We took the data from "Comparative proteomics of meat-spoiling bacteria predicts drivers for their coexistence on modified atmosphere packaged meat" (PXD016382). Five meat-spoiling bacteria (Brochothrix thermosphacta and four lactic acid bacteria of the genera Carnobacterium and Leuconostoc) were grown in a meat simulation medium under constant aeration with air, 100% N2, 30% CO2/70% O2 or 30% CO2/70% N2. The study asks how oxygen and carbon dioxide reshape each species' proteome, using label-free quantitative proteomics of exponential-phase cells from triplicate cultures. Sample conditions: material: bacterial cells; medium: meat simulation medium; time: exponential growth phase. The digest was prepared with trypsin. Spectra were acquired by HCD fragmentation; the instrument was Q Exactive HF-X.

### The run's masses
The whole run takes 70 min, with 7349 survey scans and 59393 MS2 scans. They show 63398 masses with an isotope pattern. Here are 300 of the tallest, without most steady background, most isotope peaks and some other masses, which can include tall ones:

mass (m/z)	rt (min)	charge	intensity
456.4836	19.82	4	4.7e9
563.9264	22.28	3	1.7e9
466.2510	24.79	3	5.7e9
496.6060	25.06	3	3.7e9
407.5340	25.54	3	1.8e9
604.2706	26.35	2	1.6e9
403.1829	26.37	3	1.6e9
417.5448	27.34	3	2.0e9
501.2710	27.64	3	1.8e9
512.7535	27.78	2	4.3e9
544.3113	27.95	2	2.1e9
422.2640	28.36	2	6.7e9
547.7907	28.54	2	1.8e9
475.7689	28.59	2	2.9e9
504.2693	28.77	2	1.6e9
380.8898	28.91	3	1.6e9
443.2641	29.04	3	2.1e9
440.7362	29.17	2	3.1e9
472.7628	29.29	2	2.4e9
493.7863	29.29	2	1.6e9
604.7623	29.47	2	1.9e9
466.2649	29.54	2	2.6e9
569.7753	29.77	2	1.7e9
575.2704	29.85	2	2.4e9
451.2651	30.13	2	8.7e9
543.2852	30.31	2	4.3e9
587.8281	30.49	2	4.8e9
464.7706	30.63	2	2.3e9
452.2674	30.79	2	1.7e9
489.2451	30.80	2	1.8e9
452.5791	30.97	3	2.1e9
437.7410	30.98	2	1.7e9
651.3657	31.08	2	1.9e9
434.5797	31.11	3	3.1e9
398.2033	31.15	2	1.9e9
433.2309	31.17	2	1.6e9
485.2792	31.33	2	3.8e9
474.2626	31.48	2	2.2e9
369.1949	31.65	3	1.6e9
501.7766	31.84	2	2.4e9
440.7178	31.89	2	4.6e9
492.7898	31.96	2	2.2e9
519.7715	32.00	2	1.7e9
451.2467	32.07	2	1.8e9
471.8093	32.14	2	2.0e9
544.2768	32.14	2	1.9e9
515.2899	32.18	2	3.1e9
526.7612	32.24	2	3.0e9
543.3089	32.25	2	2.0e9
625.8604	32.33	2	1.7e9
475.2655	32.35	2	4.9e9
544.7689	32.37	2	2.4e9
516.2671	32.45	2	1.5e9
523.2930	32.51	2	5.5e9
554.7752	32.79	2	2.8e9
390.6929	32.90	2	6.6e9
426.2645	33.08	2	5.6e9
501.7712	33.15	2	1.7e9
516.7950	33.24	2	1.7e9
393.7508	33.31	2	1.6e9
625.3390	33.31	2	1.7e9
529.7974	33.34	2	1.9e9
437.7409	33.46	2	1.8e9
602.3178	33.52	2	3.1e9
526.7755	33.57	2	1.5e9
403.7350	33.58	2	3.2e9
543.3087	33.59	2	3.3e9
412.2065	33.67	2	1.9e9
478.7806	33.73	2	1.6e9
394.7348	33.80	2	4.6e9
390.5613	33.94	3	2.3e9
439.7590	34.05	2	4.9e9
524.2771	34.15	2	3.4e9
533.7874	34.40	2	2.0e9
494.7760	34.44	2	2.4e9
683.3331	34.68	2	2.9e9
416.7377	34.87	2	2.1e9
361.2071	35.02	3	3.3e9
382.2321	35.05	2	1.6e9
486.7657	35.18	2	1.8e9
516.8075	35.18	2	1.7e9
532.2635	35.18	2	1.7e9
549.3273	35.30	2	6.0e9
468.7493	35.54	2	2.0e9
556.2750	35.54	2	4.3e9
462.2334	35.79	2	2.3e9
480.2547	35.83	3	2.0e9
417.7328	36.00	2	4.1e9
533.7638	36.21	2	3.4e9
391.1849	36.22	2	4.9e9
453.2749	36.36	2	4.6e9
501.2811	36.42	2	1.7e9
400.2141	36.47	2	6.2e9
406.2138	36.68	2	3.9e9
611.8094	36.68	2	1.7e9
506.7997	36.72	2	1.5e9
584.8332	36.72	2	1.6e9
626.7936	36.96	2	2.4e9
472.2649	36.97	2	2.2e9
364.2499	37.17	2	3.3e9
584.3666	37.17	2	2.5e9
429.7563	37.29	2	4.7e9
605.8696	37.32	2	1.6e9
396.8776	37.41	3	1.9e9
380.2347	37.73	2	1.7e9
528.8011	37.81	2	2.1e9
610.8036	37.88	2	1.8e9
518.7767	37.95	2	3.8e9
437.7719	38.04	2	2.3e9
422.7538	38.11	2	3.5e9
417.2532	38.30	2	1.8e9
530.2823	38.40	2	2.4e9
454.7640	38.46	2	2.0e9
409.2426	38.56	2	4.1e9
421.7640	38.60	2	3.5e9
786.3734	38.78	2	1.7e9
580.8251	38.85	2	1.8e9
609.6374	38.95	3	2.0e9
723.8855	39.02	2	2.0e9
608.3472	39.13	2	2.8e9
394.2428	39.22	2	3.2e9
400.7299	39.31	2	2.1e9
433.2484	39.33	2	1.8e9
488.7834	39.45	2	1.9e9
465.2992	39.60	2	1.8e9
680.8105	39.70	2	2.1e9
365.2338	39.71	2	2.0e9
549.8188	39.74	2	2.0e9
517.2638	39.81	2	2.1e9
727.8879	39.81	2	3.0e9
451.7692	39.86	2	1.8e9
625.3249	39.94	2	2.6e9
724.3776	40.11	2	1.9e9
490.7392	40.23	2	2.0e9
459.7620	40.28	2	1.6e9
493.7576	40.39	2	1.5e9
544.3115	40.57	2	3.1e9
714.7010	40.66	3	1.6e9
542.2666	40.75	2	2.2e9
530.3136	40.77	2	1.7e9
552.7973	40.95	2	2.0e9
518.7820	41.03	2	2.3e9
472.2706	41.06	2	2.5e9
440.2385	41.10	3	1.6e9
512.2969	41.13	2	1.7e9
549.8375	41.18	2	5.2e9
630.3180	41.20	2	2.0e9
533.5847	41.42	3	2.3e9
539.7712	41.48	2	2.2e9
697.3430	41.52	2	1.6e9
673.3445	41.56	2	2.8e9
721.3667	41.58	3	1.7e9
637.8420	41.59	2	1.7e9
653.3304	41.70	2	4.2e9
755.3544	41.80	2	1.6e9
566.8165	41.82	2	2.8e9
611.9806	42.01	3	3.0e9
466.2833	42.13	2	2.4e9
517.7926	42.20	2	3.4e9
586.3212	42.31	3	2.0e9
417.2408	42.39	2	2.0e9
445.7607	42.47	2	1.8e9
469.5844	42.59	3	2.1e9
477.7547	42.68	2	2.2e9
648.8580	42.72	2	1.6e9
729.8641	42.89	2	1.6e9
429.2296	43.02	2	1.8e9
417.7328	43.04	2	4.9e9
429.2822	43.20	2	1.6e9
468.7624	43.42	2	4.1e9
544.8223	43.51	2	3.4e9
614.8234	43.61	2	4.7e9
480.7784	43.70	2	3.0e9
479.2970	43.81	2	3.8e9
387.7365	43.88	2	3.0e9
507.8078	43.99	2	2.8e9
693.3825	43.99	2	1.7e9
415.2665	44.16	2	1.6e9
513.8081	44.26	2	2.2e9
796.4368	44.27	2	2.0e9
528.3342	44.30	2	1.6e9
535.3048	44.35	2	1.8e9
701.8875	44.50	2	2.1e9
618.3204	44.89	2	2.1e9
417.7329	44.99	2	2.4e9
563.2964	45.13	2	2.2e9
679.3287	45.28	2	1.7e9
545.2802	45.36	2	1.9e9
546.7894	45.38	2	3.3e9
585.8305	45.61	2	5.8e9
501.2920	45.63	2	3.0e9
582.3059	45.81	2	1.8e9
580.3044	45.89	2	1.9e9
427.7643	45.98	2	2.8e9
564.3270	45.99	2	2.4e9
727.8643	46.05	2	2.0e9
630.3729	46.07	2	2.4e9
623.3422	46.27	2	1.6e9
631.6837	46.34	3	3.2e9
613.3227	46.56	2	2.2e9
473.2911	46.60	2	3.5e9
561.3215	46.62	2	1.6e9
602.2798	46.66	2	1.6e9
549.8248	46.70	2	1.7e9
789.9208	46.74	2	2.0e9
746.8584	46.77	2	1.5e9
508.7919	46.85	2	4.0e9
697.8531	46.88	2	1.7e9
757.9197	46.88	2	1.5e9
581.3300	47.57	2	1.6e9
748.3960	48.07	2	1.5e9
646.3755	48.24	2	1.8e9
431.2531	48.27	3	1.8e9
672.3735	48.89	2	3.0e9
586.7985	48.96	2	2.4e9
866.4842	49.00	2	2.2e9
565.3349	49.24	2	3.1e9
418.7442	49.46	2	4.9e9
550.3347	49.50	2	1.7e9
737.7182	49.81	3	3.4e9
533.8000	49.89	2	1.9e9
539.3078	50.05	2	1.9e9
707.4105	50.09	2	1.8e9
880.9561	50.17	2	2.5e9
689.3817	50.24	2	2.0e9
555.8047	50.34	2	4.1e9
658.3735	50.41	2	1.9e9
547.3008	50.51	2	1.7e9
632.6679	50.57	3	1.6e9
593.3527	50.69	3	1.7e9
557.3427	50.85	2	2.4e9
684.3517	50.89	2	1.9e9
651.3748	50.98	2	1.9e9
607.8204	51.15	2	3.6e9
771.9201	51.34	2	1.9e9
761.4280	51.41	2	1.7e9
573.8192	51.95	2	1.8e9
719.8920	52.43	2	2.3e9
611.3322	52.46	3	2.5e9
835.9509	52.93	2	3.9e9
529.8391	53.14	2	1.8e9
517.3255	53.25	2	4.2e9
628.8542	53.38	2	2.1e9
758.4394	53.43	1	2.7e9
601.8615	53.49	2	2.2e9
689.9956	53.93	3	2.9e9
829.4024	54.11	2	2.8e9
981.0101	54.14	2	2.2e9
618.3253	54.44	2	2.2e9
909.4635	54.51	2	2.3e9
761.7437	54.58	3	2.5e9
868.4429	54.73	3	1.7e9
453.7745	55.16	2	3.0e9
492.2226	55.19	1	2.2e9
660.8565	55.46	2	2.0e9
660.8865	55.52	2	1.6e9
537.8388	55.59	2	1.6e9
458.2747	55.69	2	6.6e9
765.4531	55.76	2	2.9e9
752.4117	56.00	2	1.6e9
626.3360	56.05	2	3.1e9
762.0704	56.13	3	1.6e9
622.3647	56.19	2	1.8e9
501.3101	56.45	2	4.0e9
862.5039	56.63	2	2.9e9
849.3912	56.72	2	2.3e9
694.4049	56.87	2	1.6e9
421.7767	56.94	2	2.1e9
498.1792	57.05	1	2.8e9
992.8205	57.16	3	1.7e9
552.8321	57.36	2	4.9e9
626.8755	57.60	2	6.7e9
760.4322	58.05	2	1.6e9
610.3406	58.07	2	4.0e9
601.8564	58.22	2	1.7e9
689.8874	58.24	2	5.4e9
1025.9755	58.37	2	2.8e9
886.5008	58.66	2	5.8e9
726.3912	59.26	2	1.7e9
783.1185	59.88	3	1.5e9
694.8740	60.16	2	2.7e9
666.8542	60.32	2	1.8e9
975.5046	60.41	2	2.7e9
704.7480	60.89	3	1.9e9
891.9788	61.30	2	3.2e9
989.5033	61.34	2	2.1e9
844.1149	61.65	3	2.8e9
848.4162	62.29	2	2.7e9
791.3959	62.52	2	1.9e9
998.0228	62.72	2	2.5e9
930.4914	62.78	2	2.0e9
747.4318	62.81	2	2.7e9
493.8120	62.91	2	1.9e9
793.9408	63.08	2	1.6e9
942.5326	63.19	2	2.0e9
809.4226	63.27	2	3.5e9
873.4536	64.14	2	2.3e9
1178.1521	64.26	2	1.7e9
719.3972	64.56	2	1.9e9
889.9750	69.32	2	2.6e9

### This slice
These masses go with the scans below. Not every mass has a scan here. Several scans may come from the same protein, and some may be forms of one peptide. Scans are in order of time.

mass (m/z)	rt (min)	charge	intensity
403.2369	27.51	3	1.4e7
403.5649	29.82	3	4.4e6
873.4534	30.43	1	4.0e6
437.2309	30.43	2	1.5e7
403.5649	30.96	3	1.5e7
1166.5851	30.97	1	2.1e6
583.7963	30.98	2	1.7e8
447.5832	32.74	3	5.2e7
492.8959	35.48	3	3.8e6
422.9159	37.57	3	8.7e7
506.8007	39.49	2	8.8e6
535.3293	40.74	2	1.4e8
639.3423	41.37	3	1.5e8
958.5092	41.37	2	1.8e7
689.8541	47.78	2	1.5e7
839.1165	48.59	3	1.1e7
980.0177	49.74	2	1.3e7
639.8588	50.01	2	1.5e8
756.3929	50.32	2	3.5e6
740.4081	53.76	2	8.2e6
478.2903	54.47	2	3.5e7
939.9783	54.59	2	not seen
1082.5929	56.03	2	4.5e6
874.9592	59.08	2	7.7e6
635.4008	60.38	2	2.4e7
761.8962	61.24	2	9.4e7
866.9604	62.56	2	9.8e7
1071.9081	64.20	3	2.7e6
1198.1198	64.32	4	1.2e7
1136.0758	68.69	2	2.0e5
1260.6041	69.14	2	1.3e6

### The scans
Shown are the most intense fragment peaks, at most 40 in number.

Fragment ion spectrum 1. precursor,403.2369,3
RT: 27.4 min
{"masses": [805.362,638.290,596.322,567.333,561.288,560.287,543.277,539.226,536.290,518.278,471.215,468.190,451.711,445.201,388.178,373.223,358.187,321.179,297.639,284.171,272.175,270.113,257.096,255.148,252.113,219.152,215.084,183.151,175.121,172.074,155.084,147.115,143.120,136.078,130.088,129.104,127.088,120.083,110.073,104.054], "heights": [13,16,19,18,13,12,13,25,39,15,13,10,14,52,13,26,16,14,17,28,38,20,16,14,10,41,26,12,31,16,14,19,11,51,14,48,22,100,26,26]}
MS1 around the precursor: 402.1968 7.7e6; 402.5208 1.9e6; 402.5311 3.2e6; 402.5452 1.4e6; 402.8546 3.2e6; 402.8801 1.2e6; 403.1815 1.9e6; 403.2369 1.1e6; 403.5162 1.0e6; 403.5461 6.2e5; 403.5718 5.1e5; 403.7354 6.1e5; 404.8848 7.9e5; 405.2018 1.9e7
Marked peaks:
y(1) +K	147.115
y(5)	567.333
b(2) +NG	172.074
y(1)-H2O	129.104
y(1)-NH3	130.088
imm. H	110.073
Putative peptide: NGIIKDPSVHK - 90%
From: RNA binding methyltransferase FtsJ like (C122C_1944, A0A9Q3SWF3)
Likely co-fragmented peptide: TNHDAMYTPR (3+), giving y(1) 175.121, y(2) 272.175, y(3) 373.223, b(4) 468.190, y(4) 536.290, b(5) 539.226

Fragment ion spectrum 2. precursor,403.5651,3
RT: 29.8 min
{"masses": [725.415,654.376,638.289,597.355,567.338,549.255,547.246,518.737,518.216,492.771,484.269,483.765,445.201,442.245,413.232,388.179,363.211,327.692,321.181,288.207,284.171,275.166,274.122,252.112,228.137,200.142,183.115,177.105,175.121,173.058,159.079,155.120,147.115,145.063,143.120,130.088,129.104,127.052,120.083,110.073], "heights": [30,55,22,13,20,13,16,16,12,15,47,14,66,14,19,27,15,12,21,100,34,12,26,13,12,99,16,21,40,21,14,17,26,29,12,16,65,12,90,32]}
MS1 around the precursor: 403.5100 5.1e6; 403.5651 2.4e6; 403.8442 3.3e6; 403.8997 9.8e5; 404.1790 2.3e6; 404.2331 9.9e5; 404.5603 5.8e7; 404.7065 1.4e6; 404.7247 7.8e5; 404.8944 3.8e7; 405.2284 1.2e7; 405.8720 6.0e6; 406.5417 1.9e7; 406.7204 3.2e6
Marked peaks: nothing assigned
Putative peptide: no confident match

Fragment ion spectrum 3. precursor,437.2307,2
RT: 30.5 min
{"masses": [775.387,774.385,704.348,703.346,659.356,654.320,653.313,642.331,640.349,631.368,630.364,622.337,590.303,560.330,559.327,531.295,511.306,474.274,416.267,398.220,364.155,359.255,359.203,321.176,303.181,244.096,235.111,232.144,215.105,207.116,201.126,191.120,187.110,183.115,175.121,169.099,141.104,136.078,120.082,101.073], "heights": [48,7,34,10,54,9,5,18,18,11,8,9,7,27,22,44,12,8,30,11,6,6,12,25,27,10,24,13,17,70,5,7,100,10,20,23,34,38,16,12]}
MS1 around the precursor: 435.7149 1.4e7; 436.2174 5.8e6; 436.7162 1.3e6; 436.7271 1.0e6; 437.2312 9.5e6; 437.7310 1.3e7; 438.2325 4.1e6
Marked peaks:
y(1) +R	175.121
y(2) +G	232.144
y(3) +A	303.181
y(4) +I	416.267
y(5) +D	531.295
y(6) +Q	659.356
b(2) +DV	215.105
y(6)-NH3	642.331
y(6)-H2O²⁺	321.176
a(2)	187.110
QD internal	244.096
imm. Q	101.073
Putative peptide: DVQDIAGR - 99%
From: carbonic anhydrase (C122C_1284, A0A9Q3XV99)
Likely co-fragmented peptide: SFEIGGHK (2+), giving b(2) 235.111, b(3) 364.155, y(4) 398.220, y(5) 511.306, y(6) 640.349

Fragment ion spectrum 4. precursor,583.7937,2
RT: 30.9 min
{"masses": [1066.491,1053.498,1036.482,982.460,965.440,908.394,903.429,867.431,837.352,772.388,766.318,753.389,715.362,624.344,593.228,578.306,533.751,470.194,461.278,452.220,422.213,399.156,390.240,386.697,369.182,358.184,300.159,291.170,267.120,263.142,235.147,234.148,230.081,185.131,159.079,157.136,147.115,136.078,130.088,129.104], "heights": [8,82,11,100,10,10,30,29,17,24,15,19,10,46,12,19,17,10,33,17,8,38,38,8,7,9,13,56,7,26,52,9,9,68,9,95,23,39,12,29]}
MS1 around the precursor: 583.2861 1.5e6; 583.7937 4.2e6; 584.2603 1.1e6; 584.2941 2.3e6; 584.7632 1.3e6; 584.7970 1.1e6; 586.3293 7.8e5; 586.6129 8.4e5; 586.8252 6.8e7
Marked peaks:
y(1) +K	147.115
y(2) +S	234.148
y(3) +G	291.170
y(4) +V	390.240
y(5) +A	461.278
y(6) +Y	624.344
y(7) +E	753.389
y(8) +N	867.431
y(9) +D	982.460
y(10) +A	1053.498
b(2) +IA	185.131
b(3) +D	300.159
y(1)-H2O	129.104
y(1)-NH3	130.088
y(9)-NH3	965.440
a(2)	157.136
DN internal	230.081
imm. Y	136.078
Putative peptide: IADNEYAVGSK - 99%
From: GntR family transcriptional regulator (C122C_1105, A0A9Q3XTR1)

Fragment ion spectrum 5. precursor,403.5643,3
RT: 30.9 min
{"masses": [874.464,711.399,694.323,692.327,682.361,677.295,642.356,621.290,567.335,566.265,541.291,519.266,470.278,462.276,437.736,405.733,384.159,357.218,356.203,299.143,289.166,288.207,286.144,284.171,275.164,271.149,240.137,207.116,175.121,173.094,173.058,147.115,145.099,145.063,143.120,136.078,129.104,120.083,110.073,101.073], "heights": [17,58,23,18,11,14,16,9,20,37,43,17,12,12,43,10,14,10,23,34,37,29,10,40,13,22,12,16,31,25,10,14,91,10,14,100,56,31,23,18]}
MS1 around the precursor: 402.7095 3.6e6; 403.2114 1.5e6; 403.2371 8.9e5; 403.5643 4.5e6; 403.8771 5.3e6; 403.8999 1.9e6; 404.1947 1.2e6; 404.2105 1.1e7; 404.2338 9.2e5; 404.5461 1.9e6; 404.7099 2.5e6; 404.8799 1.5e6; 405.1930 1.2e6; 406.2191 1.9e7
Relative to scan 1, this peptide measures about 0.98 Da heavier. Recurring here: scan 1's y(1) and y(5). Shifted by that mass: that scan's b(2) to 173.058.
Marked peaks:
y(1) +K	147.115
y(4) +SVH	470.278
y(5) +P	567.335
y(6) +D	682.361
y(7)²⁺ +K	405.733
y(8)²⁺ +I	462.276
b(2) +N[Deamidated]G	173.058
b(3) +I	286.144
b(6) +IKD	642.356
y(1)-H2O	129.104
y(5)-H2O²⁺	275.164
a(2)	145.063
imm. H	110.073
Putative peptide: N[Deamidated]GIIKDPSVHK - 98%
From: RNA binding methyltransferase FtsJ like (C122C_1944, A0A9Q3SWF3)

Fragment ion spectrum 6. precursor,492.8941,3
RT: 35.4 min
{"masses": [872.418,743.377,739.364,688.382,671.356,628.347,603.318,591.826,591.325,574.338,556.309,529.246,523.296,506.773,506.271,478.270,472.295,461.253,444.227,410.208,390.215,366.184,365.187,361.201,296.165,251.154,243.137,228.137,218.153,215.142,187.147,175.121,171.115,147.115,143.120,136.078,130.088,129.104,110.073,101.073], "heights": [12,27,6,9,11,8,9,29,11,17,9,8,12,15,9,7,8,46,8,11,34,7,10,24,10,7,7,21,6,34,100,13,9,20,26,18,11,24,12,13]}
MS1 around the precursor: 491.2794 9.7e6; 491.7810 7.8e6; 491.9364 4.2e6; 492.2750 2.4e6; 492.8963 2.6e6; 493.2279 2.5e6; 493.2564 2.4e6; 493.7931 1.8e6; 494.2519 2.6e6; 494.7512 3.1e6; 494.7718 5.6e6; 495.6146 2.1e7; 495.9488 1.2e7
Marked peaks:
y(1) +R	175.121
y(2) +W	361.201
b(2) +HL	251.154
b(3) +D	366.184
b(4) +Y	529.246
imm. Q	101.073
imm. H	110.073
imm. Y	136.078
Putative peptide: HLDYSQQEDWR - 90%
From: carbonic anhydrase (C122C_1284, A0A9Q3XV99)

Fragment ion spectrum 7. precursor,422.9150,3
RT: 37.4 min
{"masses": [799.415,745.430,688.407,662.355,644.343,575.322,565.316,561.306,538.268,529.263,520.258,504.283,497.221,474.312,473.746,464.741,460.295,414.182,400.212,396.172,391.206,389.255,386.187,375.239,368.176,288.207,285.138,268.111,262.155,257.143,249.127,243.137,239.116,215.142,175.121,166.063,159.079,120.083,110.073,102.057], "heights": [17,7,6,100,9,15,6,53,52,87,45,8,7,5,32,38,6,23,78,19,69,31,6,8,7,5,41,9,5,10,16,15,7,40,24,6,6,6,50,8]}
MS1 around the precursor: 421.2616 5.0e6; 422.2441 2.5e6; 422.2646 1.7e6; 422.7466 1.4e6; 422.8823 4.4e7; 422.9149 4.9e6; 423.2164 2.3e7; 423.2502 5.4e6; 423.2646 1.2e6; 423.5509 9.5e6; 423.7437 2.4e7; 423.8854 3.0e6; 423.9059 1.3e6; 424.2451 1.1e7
Marked peaks:
y(1) +R	175.121
y(2) +S	262.155
y(3) +L	375.239
y(4) +V	474.312
b(6)	565.316
imm. E	102.057
imm. H	110.073
Putative peptide: LIHGSGVEVLSR - 90%
From: GntR family transcriptional regulator (C122C_1105, A0A9Q3XTR1)
Likely co-fragmented peptide: TGLDTALR (2+), giving b(2) 159.079, y(2) 288.207, y(4) 460.295, y(5) 575.322, y(6) 688.407, y(7) 745.430

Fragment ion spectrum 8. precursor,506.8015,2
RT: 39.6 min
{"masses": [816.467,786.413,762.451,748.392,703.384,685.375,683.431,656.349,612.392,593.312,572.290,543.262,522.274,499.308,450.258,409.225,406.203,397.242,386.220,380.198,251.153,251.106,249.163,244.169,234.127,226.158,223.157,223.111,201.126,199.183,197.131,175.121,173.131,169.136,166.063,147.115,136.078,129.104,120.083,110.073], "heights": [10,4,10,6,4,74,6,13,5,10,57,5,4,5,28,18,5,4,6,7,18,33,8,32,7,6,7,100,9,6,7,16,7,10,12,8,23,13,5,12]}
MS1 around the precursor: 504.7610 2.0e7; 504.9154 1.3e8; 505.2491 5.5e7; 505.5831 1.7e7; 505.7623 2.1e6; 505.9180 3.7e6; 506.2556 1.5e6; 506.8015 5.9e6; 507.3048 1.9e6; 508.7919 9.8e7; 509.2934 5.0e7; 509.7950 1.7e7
Marked peaks:
y(1) +K	147.115
y(2) +P	244.169
b(5)	656.349
Putative peptide: [Carbamidomethyl]-ILADWLPK - 25%; alternatively ILAD[Carbamidomethyl]WLPK - 10%
Positional isomers that this scan does not fully resolve.
From: carbonic anhydrase (C122C_1284, A0A9Q3XV99), if the peptide is right

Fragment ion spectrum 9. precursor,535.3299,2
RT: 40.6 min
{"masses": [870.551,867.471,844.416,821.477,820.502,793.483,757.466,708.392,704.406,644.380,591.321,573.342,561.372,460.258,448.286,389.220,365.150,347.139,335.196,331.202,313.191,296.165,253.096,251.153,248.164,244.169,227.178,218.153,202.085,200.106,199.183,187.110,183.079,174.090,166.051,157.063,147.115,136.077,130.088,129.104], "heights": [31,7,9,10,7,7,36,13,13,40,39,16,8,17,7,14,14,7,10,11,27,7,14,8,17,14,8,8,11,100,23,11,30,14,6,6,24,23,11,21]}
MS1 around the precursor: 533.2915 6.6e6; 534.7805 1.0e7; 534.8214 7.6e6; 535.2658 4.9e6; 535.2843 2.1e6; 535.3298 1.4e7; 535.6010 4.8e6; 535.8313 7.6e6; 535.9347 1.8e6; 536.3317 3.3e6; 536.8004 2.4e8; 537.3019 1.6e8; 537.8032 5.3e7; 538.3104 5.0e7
Marked peaks:
y(1) +K	147.115
y(3) +NQ	389.220
y(4) +A	460.258
y(5) +L	573.342
y(6) +A	644.380
y(7) +I	757.466
y(8) +I	870.551
b(2) +AQ	200.106
b(3) +I	313.191
y(1)-H2O	129.104
y(1)-NH3	130.088
b(2)-NH3	183.079
b(3)-NH3	296.165
II-CO internal	199.183
II internal	227.178
Putative peptide: AQIIALANQK - 99%
From: Sporulation initiation inhibitor protein Soj (C122C_0774, A0A9Q3SW57)
Likely co-fragmented peptide: NSYLPYSPK (2+), giving b(2) 202.085, y(2) 244.169, y(3) 331.202, b(3) 365.150, y(5) 591.321, y(6) 704.406, y(7) 867.471

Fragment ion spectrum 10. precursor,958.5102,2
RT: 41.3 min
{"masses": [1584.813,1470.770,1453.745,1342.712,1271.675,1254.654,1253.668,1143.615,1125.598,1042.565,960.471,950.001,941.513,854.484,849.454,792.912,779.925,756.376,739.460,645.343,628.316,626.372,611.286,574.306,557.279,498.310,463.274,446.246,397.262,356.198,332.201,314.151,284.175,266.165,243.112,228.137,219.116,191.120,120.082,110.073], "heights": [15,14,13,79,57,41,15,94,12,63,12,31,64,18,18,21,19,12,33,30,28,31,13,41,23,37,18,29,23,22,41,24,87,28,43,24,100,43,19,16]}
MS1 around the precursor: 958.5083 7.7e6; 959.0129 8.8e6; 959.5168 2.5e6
Marked peaks:
y(2) +HK	284.175
y(3) +I	397.262
y(4) +T	498.310
y(5) +Q	626.372
y(6) +I	739.460
y(7) +D	854.484
y(8) +S	941.513
y(9) +T	1042.565
y(10) +T	1143.615
y(11) +Q	1271.675
y(12) +A	1342.712
y(13) +Q	1470.770
y(14) +N	1584.813
y(14)²⁺	792.912
y(15)²⁺ +L	849.454
b(2) +AF	219.116
b(3) +L	332.201
b(4) +N	446.246
b(5) +Q	574.306
b(6) +A	645.343
y(2)-H2O	266.165
y(10)-H2O	1125.598
y(11)-H2O	1253.668
y(11)-NH3	1254.654
y(13)-NH3	1453.745
b(5)-NH3	557.279
b(6)-NH3	628.316
b(7)-NH3	756.376
a(2)	191.120
parent-NH3²⁺	950.001
LN internal	228.137
NQ internal	243.112
NQA internal	314.151
LNQ internal	356.198
imm. H	110.073
imm. F	120.082
Putative peptide: AFLNQAQTTSDIQTIHK - 99%
From: GntR family transcriptional regulator (C122C_1105, A0A9Q3XTR1)

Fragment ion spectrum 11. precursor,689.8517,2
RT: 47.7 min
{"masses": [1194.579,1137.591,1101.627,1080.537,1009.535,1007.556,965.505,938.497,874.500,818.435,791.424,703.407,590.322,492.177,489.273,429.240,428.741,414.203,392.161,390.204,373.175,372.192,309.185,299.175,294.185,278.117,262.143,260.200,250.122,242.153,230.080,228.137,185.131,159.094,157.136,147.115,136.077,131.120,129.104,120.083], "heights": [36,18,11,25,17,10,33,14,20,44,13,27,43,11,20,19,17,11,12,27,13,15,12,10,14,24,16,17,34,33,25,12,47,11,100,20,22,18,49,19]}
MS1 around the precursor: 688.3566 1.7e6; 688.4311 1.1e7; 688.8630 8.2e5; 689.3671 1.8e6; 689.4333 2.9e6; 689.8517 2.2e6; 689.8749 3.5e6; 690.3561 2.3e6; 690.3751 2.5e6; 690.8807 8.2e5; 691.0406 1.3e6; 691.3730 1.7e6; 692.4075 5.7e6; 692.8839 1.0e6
Marked peaks:
y(1) +K	147.115
y(2) +D	262.143
y(3) +Q	390.204
y(4) +V	489.273
y(5) +T	590.322
y(6) +I	703.407
y(7) +D	818.435
y(8) +F	965.505
y(9) +D	1080.537
y(10) +N	1194.579
b(2) +AL	185.131
b(3) +N	299.175
b(4) +D	414.203
y(1)-H2O	129.104
y(3)-H2O	372.192
y(3)-NH3	373.175
a(2)	157.136
LN internal	228.137
ND internal	230.080
DITV internal	429.240
NDFD internal	492.177
imm. F	120.083
Putative peptide: ALNDFDITVQDK - 90%
From: RNA binding methyltransferase FtsJ like (C122C_1944, A0A9Q3SWF3)

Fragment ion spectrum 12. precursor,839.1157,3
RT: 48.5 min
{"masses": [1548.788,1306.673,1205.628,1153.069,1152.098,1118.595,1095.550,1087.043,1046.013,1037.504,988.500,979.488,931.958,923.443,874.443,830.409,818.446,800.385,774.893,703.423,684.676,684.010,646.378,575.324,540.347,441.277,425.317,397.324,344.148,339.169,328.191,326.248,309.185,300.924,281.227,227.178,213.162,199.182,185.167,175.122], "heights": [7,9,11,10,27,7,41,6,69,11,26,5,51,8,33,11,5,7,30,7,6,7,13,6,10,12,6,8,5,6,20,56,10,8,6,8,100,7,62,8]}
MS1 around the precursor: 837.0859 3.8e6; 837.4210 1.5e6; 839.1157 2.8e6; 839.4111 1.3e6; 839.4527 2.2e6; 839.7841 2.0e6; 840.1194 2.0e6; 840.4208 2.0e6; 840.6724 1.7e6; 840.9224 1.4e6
Marked peaks:
y(1) +R	175.122
y(5)	575.324
y(6) +K	703.423
y(7) +D	818.446
y(11)	1118.595
y(12) +S	1205.628
y(13) +T	1306.673
y(16) +GNA	1548.788
y(16)²⁺	774.893
y(18)²⁺ +AQ	874.443
y(19)²⁺ +D	931.958
y(20)²⁺ +I	988.500
y(21)²⁺ +D	1046.013
y(22)²⁺ +V	1095.550
y(23)²⁺ +L	1152.098
b(2) +VL	213.162
b(3) +L	326.248
b(4) +V	425.317
b(5) +D	540.347
y(17)-NH3²⁺	830.409
y(19)-NH3²⁺	923.443
y(20)-H2O²⁺	979.488
y(21)-NH3²⁺	1037.504
y(22)-NH3²⁺	1087.043
a(2)	185.167
a(4)	397.324
LL-CO internal	199.182
LL internal	227.178
LVD internal	328.191
DID internal	344.148
LLVD internal	441.277
Putative peptide: VLLVDIDAQGNATSGSGVDKSELAR - 99%
From: Sporulation initiation inhibitor protein Soj (C122C_0774, A0A9Q3SW57)

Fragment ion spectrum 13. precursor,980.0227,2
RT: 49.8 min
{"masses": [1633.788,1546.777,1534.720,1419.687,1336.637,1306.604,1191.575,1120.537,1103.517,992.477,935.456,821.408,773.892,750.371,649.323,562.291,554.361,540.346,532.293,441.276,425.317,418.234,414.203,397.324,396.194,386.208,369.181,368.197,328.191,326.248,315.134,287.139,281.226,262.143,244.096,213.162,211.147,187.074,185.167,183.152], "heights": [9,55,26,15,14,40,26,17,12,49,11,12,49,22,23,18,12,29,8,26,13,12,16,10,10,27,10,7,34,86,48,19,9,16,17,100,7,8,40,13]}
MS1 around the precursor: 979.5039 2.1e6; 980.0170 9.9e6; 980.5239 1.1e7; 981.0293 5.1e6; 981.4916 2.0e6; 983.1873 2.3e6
Against scan 12, the neutral mass is about 556.29 Da lighter. The peaks in common include that scan's b(2), b(3), b(4) and b(5). Moved by the same mass: that scan's y(7) to 262.143 (y(2) here), y(11) to 562.291 (y(6) here), y(12) to 649.323 (y(7) here), y(13) to 750.371 (y(8) here), y(16) to 992.477 (y(11) here).
Marked peaks:
y(2) +DK	262.143
y(4) +GV	418.234
y(6) +GS	562.291
y(7) +S	649.323
y(8) +T	750.371
y(9) +A	821.408
y(10) +N	935.456
y(11) +G	992.477
y(12) +Q	1120.537
y(13) +A	1191.575
y(14) +D	1306.604
y(15) +I	1419.687
y(16) +D	1534.720
y(17) +V	1633.788
b(2) +VL	213.162
b(3) +L	326.248
b(4) +V	425.317
b(5) +D	540.346
y(12)-NH3	1103.517
a(2)	185.167
a(4)	397.324
NAT internal	287.139
LVD internal	328.191
LLVD internal	441.276
Putative peptide: VLLVDIDAQGNATSGSGVDK - 99%
From: Sporulation initiation inhibitor protein Soj (C122C_0774, A0A9Q3SW57)
Likely co-fragmented peptide: GEGAVPITNDTELMTHFK (2+), giving b(2) 187.074, b(3) 244.096, b(4) 315.134, b(5) 414.203, y(4) 532.293, y(11) 1336.637, y(13) 1546.777

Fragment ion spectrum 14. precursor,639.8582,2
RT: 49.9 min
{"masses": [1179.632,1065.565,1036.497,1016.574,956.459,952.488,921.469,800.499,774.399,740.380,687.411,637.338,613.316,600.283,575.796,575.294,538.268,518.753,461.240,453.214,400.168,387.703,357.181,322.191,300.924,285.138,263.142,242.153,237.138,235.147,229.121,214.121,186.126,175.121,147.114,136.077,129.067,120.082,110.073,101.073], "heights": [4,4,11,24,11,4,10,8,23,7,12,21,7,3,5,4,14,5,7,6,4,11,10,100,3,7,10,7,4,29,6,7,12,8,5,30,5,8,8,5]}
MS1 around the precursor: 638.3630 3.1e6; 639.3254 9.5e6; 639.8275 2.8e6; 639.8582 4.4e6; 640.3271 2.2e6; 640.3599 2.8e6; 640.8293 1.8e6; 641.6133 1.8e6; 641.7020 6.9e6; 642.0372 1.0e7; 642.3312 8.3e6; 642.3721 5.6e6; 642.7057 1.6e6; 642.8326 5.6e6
Marked peaks:
y(1) +K	147.114
y(6)	687.411
y(7) +L	800.499
y(9) +SE	1016.574
y(10) +Y	1179.632
b(2) +VY	263.142
a(2)	235.147
imm. Q	101.073
imm. Y	136.077
Putative peptide: VYSELAQEVLK - 99%
From: Sporulation initiation inhibitor protein Soj (C122C_0774, A0A9Q3SW57)
Likely co-fragmented peptide: GALDFHVTDFR (2+), giving b(2) 129.067, y(1) 175.121, b(3) 242.153, y(2) 322.191, b(4) 357.181, y(4) 538.268, y(5) 637.338, b(7) 740.380, y(6) 774.399, y(7) 921.469, b(9) 956.459, y(8) 1036.497

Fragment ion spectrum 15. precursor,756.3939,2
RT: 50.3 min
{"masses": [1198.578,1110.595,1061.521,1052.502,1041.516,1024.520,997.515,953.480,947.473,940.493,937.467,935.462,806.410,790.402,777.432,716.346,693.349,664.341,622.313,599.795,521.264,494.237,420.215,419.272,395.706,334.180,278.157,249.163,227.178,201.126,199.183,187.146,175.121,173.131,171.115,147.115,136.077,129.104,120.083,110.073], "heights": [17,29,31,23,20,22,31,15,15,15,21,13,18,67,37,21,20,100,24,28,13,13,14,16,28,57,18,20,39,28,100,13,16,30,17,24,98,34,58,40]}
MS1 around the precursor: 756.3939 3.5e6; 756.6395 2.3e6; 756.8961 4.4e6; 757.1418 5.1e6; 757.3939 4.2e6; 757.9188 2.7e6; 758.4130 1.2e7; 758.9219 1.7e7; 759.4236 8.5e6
Marked peaks:
y(1) +R	175.121
y(8)	806.410
y(9) +F	953.480
y(10) +A	1024.520
y(9)-H2O	935.462
imm. F	120.083
Putative peptide: STLSVAFGVSSETAR - 40%
From: GntR family transcriptional regulator (C122C_1105, A0A9Q3XTR1), if the peptide is right

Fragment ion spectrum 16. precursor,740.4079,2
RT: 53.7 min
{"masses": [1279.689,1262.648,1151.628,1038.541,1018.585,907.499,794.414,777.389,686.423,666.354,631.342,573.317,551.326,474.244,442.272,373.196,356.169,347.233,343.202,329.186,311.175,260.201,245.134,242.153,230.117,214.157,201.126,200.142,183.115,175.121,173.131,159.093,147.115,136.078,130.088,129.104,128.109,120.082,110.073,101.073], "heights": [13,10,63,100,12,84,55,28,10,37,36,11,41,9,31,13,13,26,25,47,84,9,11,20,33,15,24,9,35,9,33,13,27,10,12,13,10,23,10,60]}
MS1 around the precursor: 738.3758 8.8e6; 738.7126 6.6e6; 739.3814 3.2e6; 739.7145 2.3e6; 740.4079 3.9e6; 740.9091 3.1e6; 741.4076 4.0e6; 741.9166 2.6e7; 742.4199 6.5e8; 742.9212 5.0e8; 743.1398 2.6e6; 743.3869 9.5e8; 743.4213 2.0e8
Marked peaks:
y(1) +K	147.115
y(2) +I	260.201
y(3) +S	347.233
y(5) +GF	551.326
y(6) +D	666.354
y(7) +Q	794.414
y(8) +I	907.499
y(9) +M	1038.541
y(10) +L	1151.628
y(11) +Q	1279.689
b(2) +VT	201.126
b(3) +Q	329.186
b(4) +L	442.272
b(5) +M	573.317
y(1)-H2O	129.104
y(1)-NH3	130.088
y(7)-NH3	777.389
y(11)-H2O²⁺	631.342
b(2)-H2O	183.115
b(3)-H2O	311.175
a(2)	173.131
QL-CO internal	214.157
TQ internal	230.117
QL internal	242.153
LM internal	245.134
TQL internal	343.202
QLM internal	373.196
TQLM internal	474.244
imm. Q	101.073
imm. F	120.082
Putative peptide: VTQLMIQDGFSIK - 99%
From: RNA binding methyltransferase FtsJ like (C122C_1944, A0A9Q3SWF3)

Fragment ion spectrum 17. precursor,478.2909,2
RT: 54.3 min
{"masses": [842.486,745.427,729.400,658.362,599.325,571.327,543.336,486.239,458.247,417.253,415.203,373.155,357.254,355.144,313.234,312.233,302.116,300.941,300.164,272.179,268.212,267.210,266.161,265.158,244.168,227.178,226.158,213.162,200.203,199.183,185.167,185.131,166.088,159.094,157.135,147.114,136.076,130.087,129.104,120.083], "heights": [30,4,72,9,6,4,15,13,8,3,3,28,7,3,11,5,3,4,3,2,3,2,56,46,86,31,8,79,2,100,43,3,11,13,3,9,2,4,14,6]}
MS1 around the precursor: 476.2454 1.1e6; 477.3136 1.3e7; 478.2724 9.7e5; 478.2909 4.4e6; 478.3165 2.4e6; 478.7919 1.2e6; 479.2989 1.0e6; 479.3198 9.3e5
Marked peaks:
y(1) +K	147.114
y(2) +P	244.168
y(3) +L	357.254
y(4) +W	543.336
y(5) +D	658.362
y(6) +A	729.400
y(7) +L	842.486
b(2) +IL	227.178
b(5) +ADW	599.325
y(1)-H2O	129.104
y(1)-NH3	130.087
y(2)-H2O	226.158
a(2)	199.183
a(5)	571.327
LA-CO internal	157.135
LA internal	185.131
DW internal	302.116
ADW internal	373.155
DWL internal	415.203
LADW internal	486.239
imm. W	159.094
Putative peptide: ILADWLPK - 99%
From: carbonic anhydrase (C122C_1284, A0A9Q3XV99)

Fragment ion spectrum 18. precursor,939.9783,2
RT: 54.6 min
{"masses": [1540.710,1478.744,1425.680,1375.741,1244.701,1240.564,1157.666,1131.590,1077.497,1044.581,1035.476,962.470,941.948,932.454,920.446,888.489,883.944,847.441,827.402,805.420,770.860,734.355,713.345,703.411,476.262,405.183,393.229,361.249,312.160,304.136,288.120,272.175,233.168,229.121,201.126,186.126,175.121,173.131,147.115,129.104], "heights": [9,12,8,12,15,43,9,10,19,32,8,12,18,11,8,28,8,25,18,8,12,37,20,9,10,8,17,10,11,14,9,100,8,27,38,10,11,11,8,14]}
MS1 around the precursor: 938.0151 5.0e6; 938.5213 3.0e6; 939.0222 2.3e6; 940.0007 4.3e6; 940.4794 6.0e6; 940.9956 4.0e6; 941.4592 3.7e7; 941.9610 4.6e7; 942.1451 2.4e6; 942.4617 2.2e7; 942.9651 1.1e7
Marked peaks:
y(1) +R	175.121
y(2) +P	272.175
y(10)	1131.590
y(13) +PSY	1478.744
b(2) +LS	201.126
b(3)-H2O	312.160
a(2)	173.131
Putative peptide: LSEAPSYGQAIIDFDPR - 90%
From: Sporulation initiation inhibitor protein Soj (C122C_0774, A0A9Q3SW57)
Likely co-fragmented peptide: SIM[Oxidation]GVMSLGVGQGADVTIK (2+), giving y(1) 147.115, y(3) 361.249, b(4) 405.183, y(7) 703.411, y(9) 888.489, y(11) 1044.581, y(12) 1157.666, y(13) 1244.701, y(14) 1375.741

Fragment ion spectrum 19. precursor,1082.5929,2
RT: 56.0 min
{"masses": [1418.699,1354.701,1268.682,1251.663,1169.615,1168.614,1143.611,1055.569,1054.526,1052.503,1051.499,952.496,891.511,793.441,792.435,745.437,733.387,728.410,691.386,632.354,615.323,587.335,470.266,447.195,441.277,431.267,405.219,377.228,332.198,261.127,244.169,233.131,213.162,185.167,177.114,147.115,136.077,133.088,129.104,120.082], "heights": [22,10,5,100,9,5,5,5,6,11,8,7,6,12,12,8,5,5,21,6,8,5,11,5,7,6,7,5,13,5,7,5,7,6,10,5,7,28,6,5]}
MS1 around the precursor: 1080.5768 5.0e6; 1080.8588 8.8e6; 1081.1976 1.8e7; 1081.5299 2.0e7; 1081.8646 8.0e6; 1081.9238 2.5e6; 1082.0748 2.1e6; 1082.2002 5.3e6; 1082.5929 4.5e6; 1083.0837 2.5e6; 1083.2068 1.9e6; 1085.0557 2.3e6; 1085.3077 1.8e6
Marked peaks:
y(1) +K	147.115
b(2) +IV	213.162
b(4) +LD	441.277
y(1)-H2O	129.104
a(2)	185.167
imm. F	120.082
Putative peptide: IVLDIGSSTGGFTDVALQNGAK at M+1 - 45%
From: RNA binding methyltransferase FtsJ like (C122C_1944, A0A9Q3SWF3), if the peptide is right

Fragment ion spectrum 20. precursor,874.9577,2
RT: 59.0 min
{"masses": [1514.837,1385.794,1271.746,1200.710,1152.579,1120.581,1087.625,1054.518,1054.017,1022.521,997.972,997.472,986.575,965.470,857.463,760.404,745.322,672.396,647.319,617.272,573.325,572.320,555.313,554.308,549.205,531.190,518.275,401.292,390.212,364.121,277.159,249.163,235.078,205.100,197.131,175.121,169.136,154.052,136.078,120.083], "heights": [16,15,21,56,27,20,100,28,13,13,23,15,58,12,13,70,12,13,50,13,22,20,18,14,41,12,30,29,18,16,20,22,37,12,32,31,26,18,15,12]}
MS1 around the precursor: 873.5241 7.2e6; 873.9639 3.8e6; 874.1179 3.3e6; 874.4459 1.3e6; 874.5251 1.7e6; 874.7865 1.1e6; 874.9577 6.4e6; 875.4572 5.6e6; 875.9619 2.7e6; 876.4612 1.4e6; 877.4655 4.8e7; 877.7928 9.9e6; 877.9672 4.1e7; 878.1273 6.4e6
Marked peaks:
y(1) +R	175.121
y(3) +SQ	390.212
y(4) +Q	518.275
y(5) +E	647.319
y(6) +L	760.404
y(8) +LL	986.575
y(9) +T	1087.625
y(10) +L	1200.710
y(11) +A	1271.746
y(12) +N	1385.794
y(13) +E	1514.837
b(2) +SM[Oxidation]	235.078
b(3) +E	364.121
b(5) +NA	549.205
b(5)-H2O	531.190
b(7)-H2O	745.322
Putative peptide: SM[Oxidation]ENALTLLLEQSQR - 99%
From: GntR family transcriptional regulator (C122C_1105, A0A9Q3XTR1)

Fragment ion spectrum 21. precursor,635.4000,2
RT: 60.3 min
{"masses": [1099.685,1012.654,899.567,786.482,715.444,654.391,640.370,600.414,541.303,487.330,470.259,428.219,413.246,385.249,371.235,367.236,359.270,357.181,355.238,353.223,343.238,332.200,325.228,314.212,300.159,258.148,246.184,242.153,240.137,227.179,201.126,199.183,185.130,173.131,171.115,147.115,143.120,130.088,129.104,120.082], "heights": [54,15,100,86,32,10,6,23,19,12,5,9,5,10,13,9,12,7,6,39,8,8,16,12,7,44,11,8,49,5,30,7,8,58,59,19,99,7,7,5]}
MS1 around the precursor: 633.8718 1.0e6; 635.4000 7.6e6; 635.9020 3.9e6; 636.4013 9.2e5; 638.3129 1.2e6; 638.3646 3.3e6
Marked peaks:
y(1) +K	147.115
y(2) +V	246.184
y(3) +I	359.270
y(4) +Q	487.330
y(5) +L	600.414
y(6) +D	715.444
y(7) +A	786.482
y(8) +L	899.567
y(9) +I	1012.654
y(10) +S	1099.685
b(2) +AV	171.115
b(3) +S	258.148
b(4) +I	371.235
y(1)-H2O	129.104
y(1)-NH3	130.088
b(3)-H2O	240.137
b(4)-H2O	353.223
a(2)	143.120
a(4)	343.238
SI-CO internal	173.131
LA internal	185.130
IL-CO internal	199.183
SI internal	201.126
IL internal	227.179
LQ internal	242.153
LAD internal	300.159
SIL internal	314.212
LQI internal	355.238
DLQ internal	357.181
SILA internal	385.249
ILAD internal	413.246
ADLQ internal	428.219
Putative peptide: AVSILADLQIVK - 99%
From: GntR family transcriptional regulator (C122C_1105, A0A9Q3XTR1)

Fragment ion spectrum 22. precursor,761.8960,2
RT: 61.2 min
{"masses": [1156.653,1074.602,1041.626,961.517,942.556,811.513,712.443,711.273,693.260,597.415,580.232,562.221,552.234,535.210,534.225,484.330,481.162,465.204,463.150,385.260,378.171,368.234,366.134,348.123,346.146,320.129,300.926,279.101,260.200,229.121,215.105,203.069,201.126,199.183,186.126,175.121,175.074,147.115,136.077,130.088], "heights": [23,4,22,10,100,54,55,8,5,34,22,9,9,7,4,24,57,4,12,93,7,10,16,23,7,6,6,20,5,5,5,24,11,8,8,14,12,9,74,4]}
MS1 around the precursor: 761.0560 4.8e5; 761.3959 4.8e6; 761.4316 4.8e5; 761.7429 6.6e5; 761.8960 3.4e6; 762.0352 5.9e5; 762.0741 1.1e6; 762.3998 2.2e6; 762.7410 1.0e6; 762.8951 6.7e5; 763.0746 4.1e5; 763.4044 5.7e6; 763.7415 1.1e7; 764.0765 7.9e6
Marked peaks:
y(1) +R	175.121
y(3) +PI	385.260
y(4) +V	484.330
y(5) +L	597.415
y(6) +D	712.443
y(7) +V	811.513
y(8) +M	942.556
y(9) +V	1041.626
y(10) +D	1156.653
b(2) +DS	203.069
b(3) +Y	366.134
b(4) +D	481.162
b(5) +V	580.232
b(6) +M	711.273
y(3)-NH3	368.234
b(3)-H2O	348.123
b(4)-H2O	463.150
b(5)-H2O	562.221
b(6)-H2O	693.260
a(2)	175.074
a(5)	552.234
DL-CO internal	201.126
DV internal	215.105
DL internal	229.121
YD internal	279.101
DVM internal	346.146
YDV internal	378.171
SYDV internal	465.204
imm. Y	136.077
Putative peptide: DSYDVMVDLVPIR at M+1 - 99%
From: Sporulation initiation inhibitor protein Soj (C122C_0774, A0A9Q3SW57)

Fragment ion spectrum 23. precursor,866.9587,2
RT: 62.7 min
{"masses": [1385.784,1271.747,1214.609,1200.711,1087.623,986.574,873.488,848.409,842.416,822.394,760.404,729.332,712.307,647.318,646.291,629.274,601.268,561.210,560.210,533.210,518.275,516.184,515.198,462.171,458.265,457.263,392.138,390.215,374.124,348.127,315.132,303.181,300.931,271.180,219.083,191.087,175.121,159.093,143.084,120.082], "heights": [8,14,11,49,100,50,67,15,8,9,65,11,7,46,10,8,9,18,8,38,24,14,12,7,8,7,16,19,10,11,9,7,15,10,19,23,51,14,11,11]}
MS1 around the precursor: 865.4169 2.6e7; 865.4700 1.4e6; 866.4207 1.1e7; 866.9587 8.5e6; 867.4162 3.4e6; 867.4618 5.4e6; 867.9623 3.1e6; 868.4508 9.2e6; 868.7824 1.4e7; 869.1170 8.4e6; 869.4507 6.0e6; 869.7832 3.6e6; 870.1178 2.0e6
Against scan 20, the neutral mass is about 16.00 Da lighter. Shared peaks include scan 20's y(4), y(5), y(6), y(8), y(9), y(10), y(11) and y(12). Moved by the same mass: scan 20's b(2) to 219.083, b(3) to 348.127, b(5) to 533.210.
Marked peaks:
y(1) +R	175.121
y(2) +Q	303.181
y(3) +S	390.215
y(4) +Q	518.275
y(5) +E	647.318
y(6) +L	760.404
y(7) +L	873.488
y(8) +L	986.574
y(9) +T	1087.623
y(10) +L	1200.711
y(11) +A	1271.747
y(12) +N	1385.784
b(2) +SM	219.083
b(3) +E	348.127
b(4) +N	462.171
b(5) +A	533.210
b(6) +L	646.291
b(5)-H2O	515.198
b(5)-NH3	516.184
b(6)-NH3	629.274
b(7)-H2O	729.332
b(8)-H2O	842.416
a(2)	191.087
ENA internal	315.132
Putative peptide: SMENALTLLLEQSQR - 99%
From: GntR family transcriptional regulator (C122C_1105, A0A9Q3XTR1)

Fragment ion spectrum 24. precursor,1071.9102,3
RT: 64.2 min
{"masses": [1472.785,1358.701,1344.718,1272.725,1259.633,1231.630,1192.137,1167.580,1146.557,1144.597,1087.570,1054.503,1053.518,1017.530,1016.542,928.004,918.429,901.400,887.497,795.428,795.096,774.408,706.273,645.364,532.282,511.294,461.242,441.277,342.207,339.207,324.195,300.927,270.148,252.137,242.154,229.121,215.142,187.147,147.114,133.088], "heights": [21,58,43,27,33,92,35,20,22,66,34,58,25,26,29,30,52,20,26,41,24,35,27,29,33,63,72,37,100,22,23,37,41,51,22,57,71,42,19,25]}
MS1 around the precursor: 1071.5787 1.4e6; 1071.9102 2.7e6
Marked peaks:
y(1) +K	147.114
y(4) +GQE	461.242
y(5) +A	532.282
y(6) +L	645.364
y(7) +E	774.408
y(8) +I	887.497
y(9) +E	1016.542
y(10) +A	1087.570
y(11) +G	1144.597
y(12) +S	1231.630
y(13) +L	1344.718
y(14) +Q	1472.785
y(18)²⁺	928.004
b(2) +EV	229.121
b(3) +I	342.207
b(4) +V	441.277
b(10)	1146.557
b(11) +L	1259.633
b(12) +V	1358.701
b(3)-H2O	324.195
TI-CO internal	187.147
TI internal	215.142
IQ internal	242.154
PAT-H2O internal	252.137
PAT internal	270.148
PATIQ internal	511.294
PTDNYD internal	706.273
Putative peptide: EVIVPTDNYDLVPATIQLSGAEIELAGQEK at M+1 - 99%
From: Sporulation initiation inhibitor protein Soj (C122C_0774, A0A9Q3SW57)

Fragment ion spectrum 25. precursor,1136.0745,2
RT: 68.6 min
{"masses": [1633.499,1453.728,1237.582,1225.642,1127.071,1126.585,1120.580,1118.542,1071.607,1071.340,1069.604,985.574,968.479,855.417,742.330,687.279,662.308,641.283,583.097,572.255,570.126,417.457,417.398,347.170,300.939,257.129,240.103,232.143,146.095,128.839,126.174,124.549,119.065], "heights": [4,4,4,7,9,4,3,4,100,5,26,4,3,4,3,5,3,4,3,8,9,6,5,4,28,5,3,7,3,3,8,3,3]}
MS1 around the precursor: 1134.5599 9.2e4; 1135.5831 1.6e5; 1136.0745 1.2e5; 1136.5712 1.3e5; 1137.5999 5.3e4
Marked peaks:
y(2) +GR	232.143
y(3) +D	347.170
y(5) +MY	641.283
y(6) +T	742.330
y(7) +L	855.417
y(8) +L	968.479
y(11) +SGI	1225.642
y(13) +DI	1453.728
b(2) +QQ	257.129
y(10)-H2O	1120.580
b(2)-NH3	240.103
b(5)-NH3	572.255
b(6)-NH3	687.279
parent-H2O²⁺	1126.585
parent-NH3²⁺	1127.071
Putative peptide: QQFNADLDISGILLTMYDGR at M+1 - 90%
From: Sporulation initiation inhibitor protein Soj (C122C_0774, A0A9Q3SW57)

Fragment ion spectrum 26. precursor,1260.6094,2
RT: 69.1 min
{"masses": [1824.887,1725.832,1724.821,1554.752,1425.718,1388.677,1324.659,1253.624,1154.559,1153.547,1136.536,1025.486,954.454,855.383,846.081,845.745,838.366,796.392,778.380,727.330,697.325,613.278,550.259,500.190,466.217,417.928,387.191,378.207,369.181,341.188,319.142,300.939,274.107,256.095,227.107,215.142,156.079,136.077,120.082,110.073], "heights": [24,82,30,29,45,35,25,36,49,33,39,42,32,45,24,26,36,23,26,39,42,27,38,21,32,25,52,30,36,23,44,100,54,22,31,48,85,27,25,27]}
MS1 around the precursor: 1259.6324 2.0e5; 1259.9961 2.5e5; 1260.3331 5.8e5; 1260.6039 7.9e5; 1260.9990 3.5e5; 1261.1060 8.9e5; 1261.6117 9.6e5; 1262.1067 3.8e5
Marked peaks:
y(1) +H	156.079
y(2) +Y	319.142
y(3) +F	466.217
y(4) +F	613.278
y(5) +N	727.330
y(6) +Q	855.383
y(7) +V	954.454
y(8) +A	1025.486
y(9) +Q	1153.547
y(15)	1724.821
b(3) +GDT	274.107
b(4) +L	387.191
b(5) +Y	550.259
b(6) +F	697.325
b(7) +V	796.392
y(6)-NH3	838.366
y(9)-NH3	1136.536
b(3)-H2O	256.095
b(4)-H2O	369.181
b(7)-H2O	778.380
TL internal	215.142
TLY internal	378.207
imm. H	110.073
imm. F	120.082
imm. Y	136.077
Putative peptide: GDTLYFVGNETAVQAVQNFFYH - 99%
From: GntR family transcriptional regulator (C122C_1105, A0A9Q3XTR1)

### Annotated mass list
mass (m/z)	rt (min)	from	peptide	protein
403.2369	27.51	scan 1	NGIIKDPSVHK	RNA binding methyltransferase FtsJ like (A0A9Q3SWF3)
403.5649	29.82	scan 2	not assigned	-
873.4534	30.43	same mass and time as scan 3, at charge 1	DVQDIAGR	carbonic anhydrase (A0A9Q3XV99)
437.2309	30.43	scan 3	DVQDIAGR	carbonic anhydrase (A0A9Q3XV99)
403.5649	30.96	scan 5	N[Deamidated]GIIKDPSVHK	RNA binding methyltransferase FtsJ like (A0A9Q3SWF3)
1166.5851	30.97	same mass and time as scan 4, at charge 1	IADNEYAVGSK	GntR family transcriptional regulator (A0A9Q3XTR1)
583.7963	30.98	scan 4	IADNEYAVGSK	GntR family transcriptional regulator (A0A9Q3XTR1)
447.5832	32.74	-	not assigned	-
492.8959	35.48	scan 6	HLDYSQQEDWR	carbonic anhydrase (A0A9Q3XV99)
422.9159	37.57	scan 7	LIHGSGVEVLSR	GntR family transcriptional regulator (A0A9Q3XTR1)
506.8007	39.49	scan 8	[Carbamidomethyl]-ILADWLPK (only a guess)	carbonic anhydrase (A0A9Q3XV99), if the peptide is right
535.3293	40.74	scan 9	AQIIALANQK	Sporulation initiation inhibitor protein Soj (A0A9Q3SW57)
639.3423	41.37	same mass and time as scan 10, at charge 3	AFLNQAQTTSDIQTIHK	GntR family transcriptional regulator (A0A9Q3XTR1)
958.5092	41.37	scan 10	AFLNQAQTTSDIQTIHK	GntR family transcriptional regulator (A0A9Q3XTR1)
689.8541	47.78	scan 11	ALNDFDITVQDK	RNA binding methyltransferase FtsJ like (A0A9Q3SWF3)
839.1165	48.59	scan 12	VLLVDIDAQGNATSGSGVDKSELAR	Sporulation initiation inhibitor protein Soj (A0A9Q3SW57)
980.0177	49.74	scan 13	VLLVDIDAQGNATSGSGVDK	Sporulation initiation inhibitor protein Soj (A0A9Q3SW57)
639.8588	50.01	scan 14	VYSELAQEVLK	Sporulation initiation inhibitor protein Soj (A0A9Q3SW57)
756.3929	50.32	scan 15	STLSVAFGVSSETAR (only a guess)	GntR family transcriptional regulator (A0A9Q3XTR1), if the peptide is right
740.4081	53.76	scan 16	VTQLMIQDGFSIK	RNA binding methyltransferase FtsJ like (A0A9Q3SWF3)
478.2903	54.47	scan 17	ILADWLPK	carbonic anhydrase (A0A9Q3XV99)
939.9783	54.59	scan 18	LSEAPSYGQAIIDFDPR	Sporulation initiation inhibitor protein Soj (A0A9Q3SW57)
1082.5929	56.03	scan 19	IVLDIGSSTGGFTDVALQNGAK at M+1 (only a guess)	RNA binding methyltransferase FtsJ like (A0A9Q3SWF3), if the peptide is right
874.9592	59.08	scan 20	SM[Oxidation]ENALTLLLEQSQR	GntR family transcriptional regulator (A0A9Q3XTR1)
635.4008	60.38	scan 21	AVSILADLQIVK	GntR family transcriptional regulator (A0A9Q3XTR1)
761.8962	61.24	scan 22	DSYDVMVDLVPIR at M+1	Sporulation initiation inhibitor protein Soj (A0A9Q3SW57)
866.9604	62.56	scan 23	SMENALTLLLEQSQR	GntR family transcriptional regulator (A0A9Q3XTR1)
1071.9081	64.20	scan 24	EVIVPTDNYDLVPATIQLSGAEIELAGQEK at M+1	Sporulation initiation inhibitor protein Soj (A0A9Q3SW57)
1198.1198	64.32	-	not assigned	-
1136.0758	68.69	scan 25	QQFNADLDISGILLTMYDGR at M+1	Sporulation initiation inhibitor protein Soj (A0A9Q3SW57)
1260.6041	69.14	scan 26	GDTLYFVGNETAVQAVQNFFYH	GntR family transcriptional regulator (A0A9Q3XTR1)

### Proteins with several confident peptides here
- Scans 1, 5, 11 and 16: 3 peptides of RNA binding methyltransferase FtsJ like (C122C_1944, A0A9Q3SWF3). These scans cover residues 75-86, 198-208 and 214-226 of its 280 residues. Scan 19 may belong here too.
- Scans 3, 6 and 17: 3 peptides of carbonic anhydrase (C122C_1284, A0A9Q3XV99). These scans cover residues 3-13, 136-143 and 192-199 of its 208 residues. Scan 8 may belong here too.
- Scans 4, 7, 10, 20, 21, 23 and 26: 6 peptides of GntR family transcriptional regulator (C122C_1105, A0A9Q3XTR1). These scans cover residues 20-30, 51-74, 79-95, 110-124 and 184-205 of its 205 residues. Scan 15 may belong here too.
- Scans 9, 12, 13, 14, 18, 22, 24 and 25: 8 peptides of Sporulation initiation inhibitor protein Soj (C122C_0774, A0A9Q3SW57). These scans cover residues 2-11, 34-101, 168-187, 217-233 and 239-249 of its 253 residues.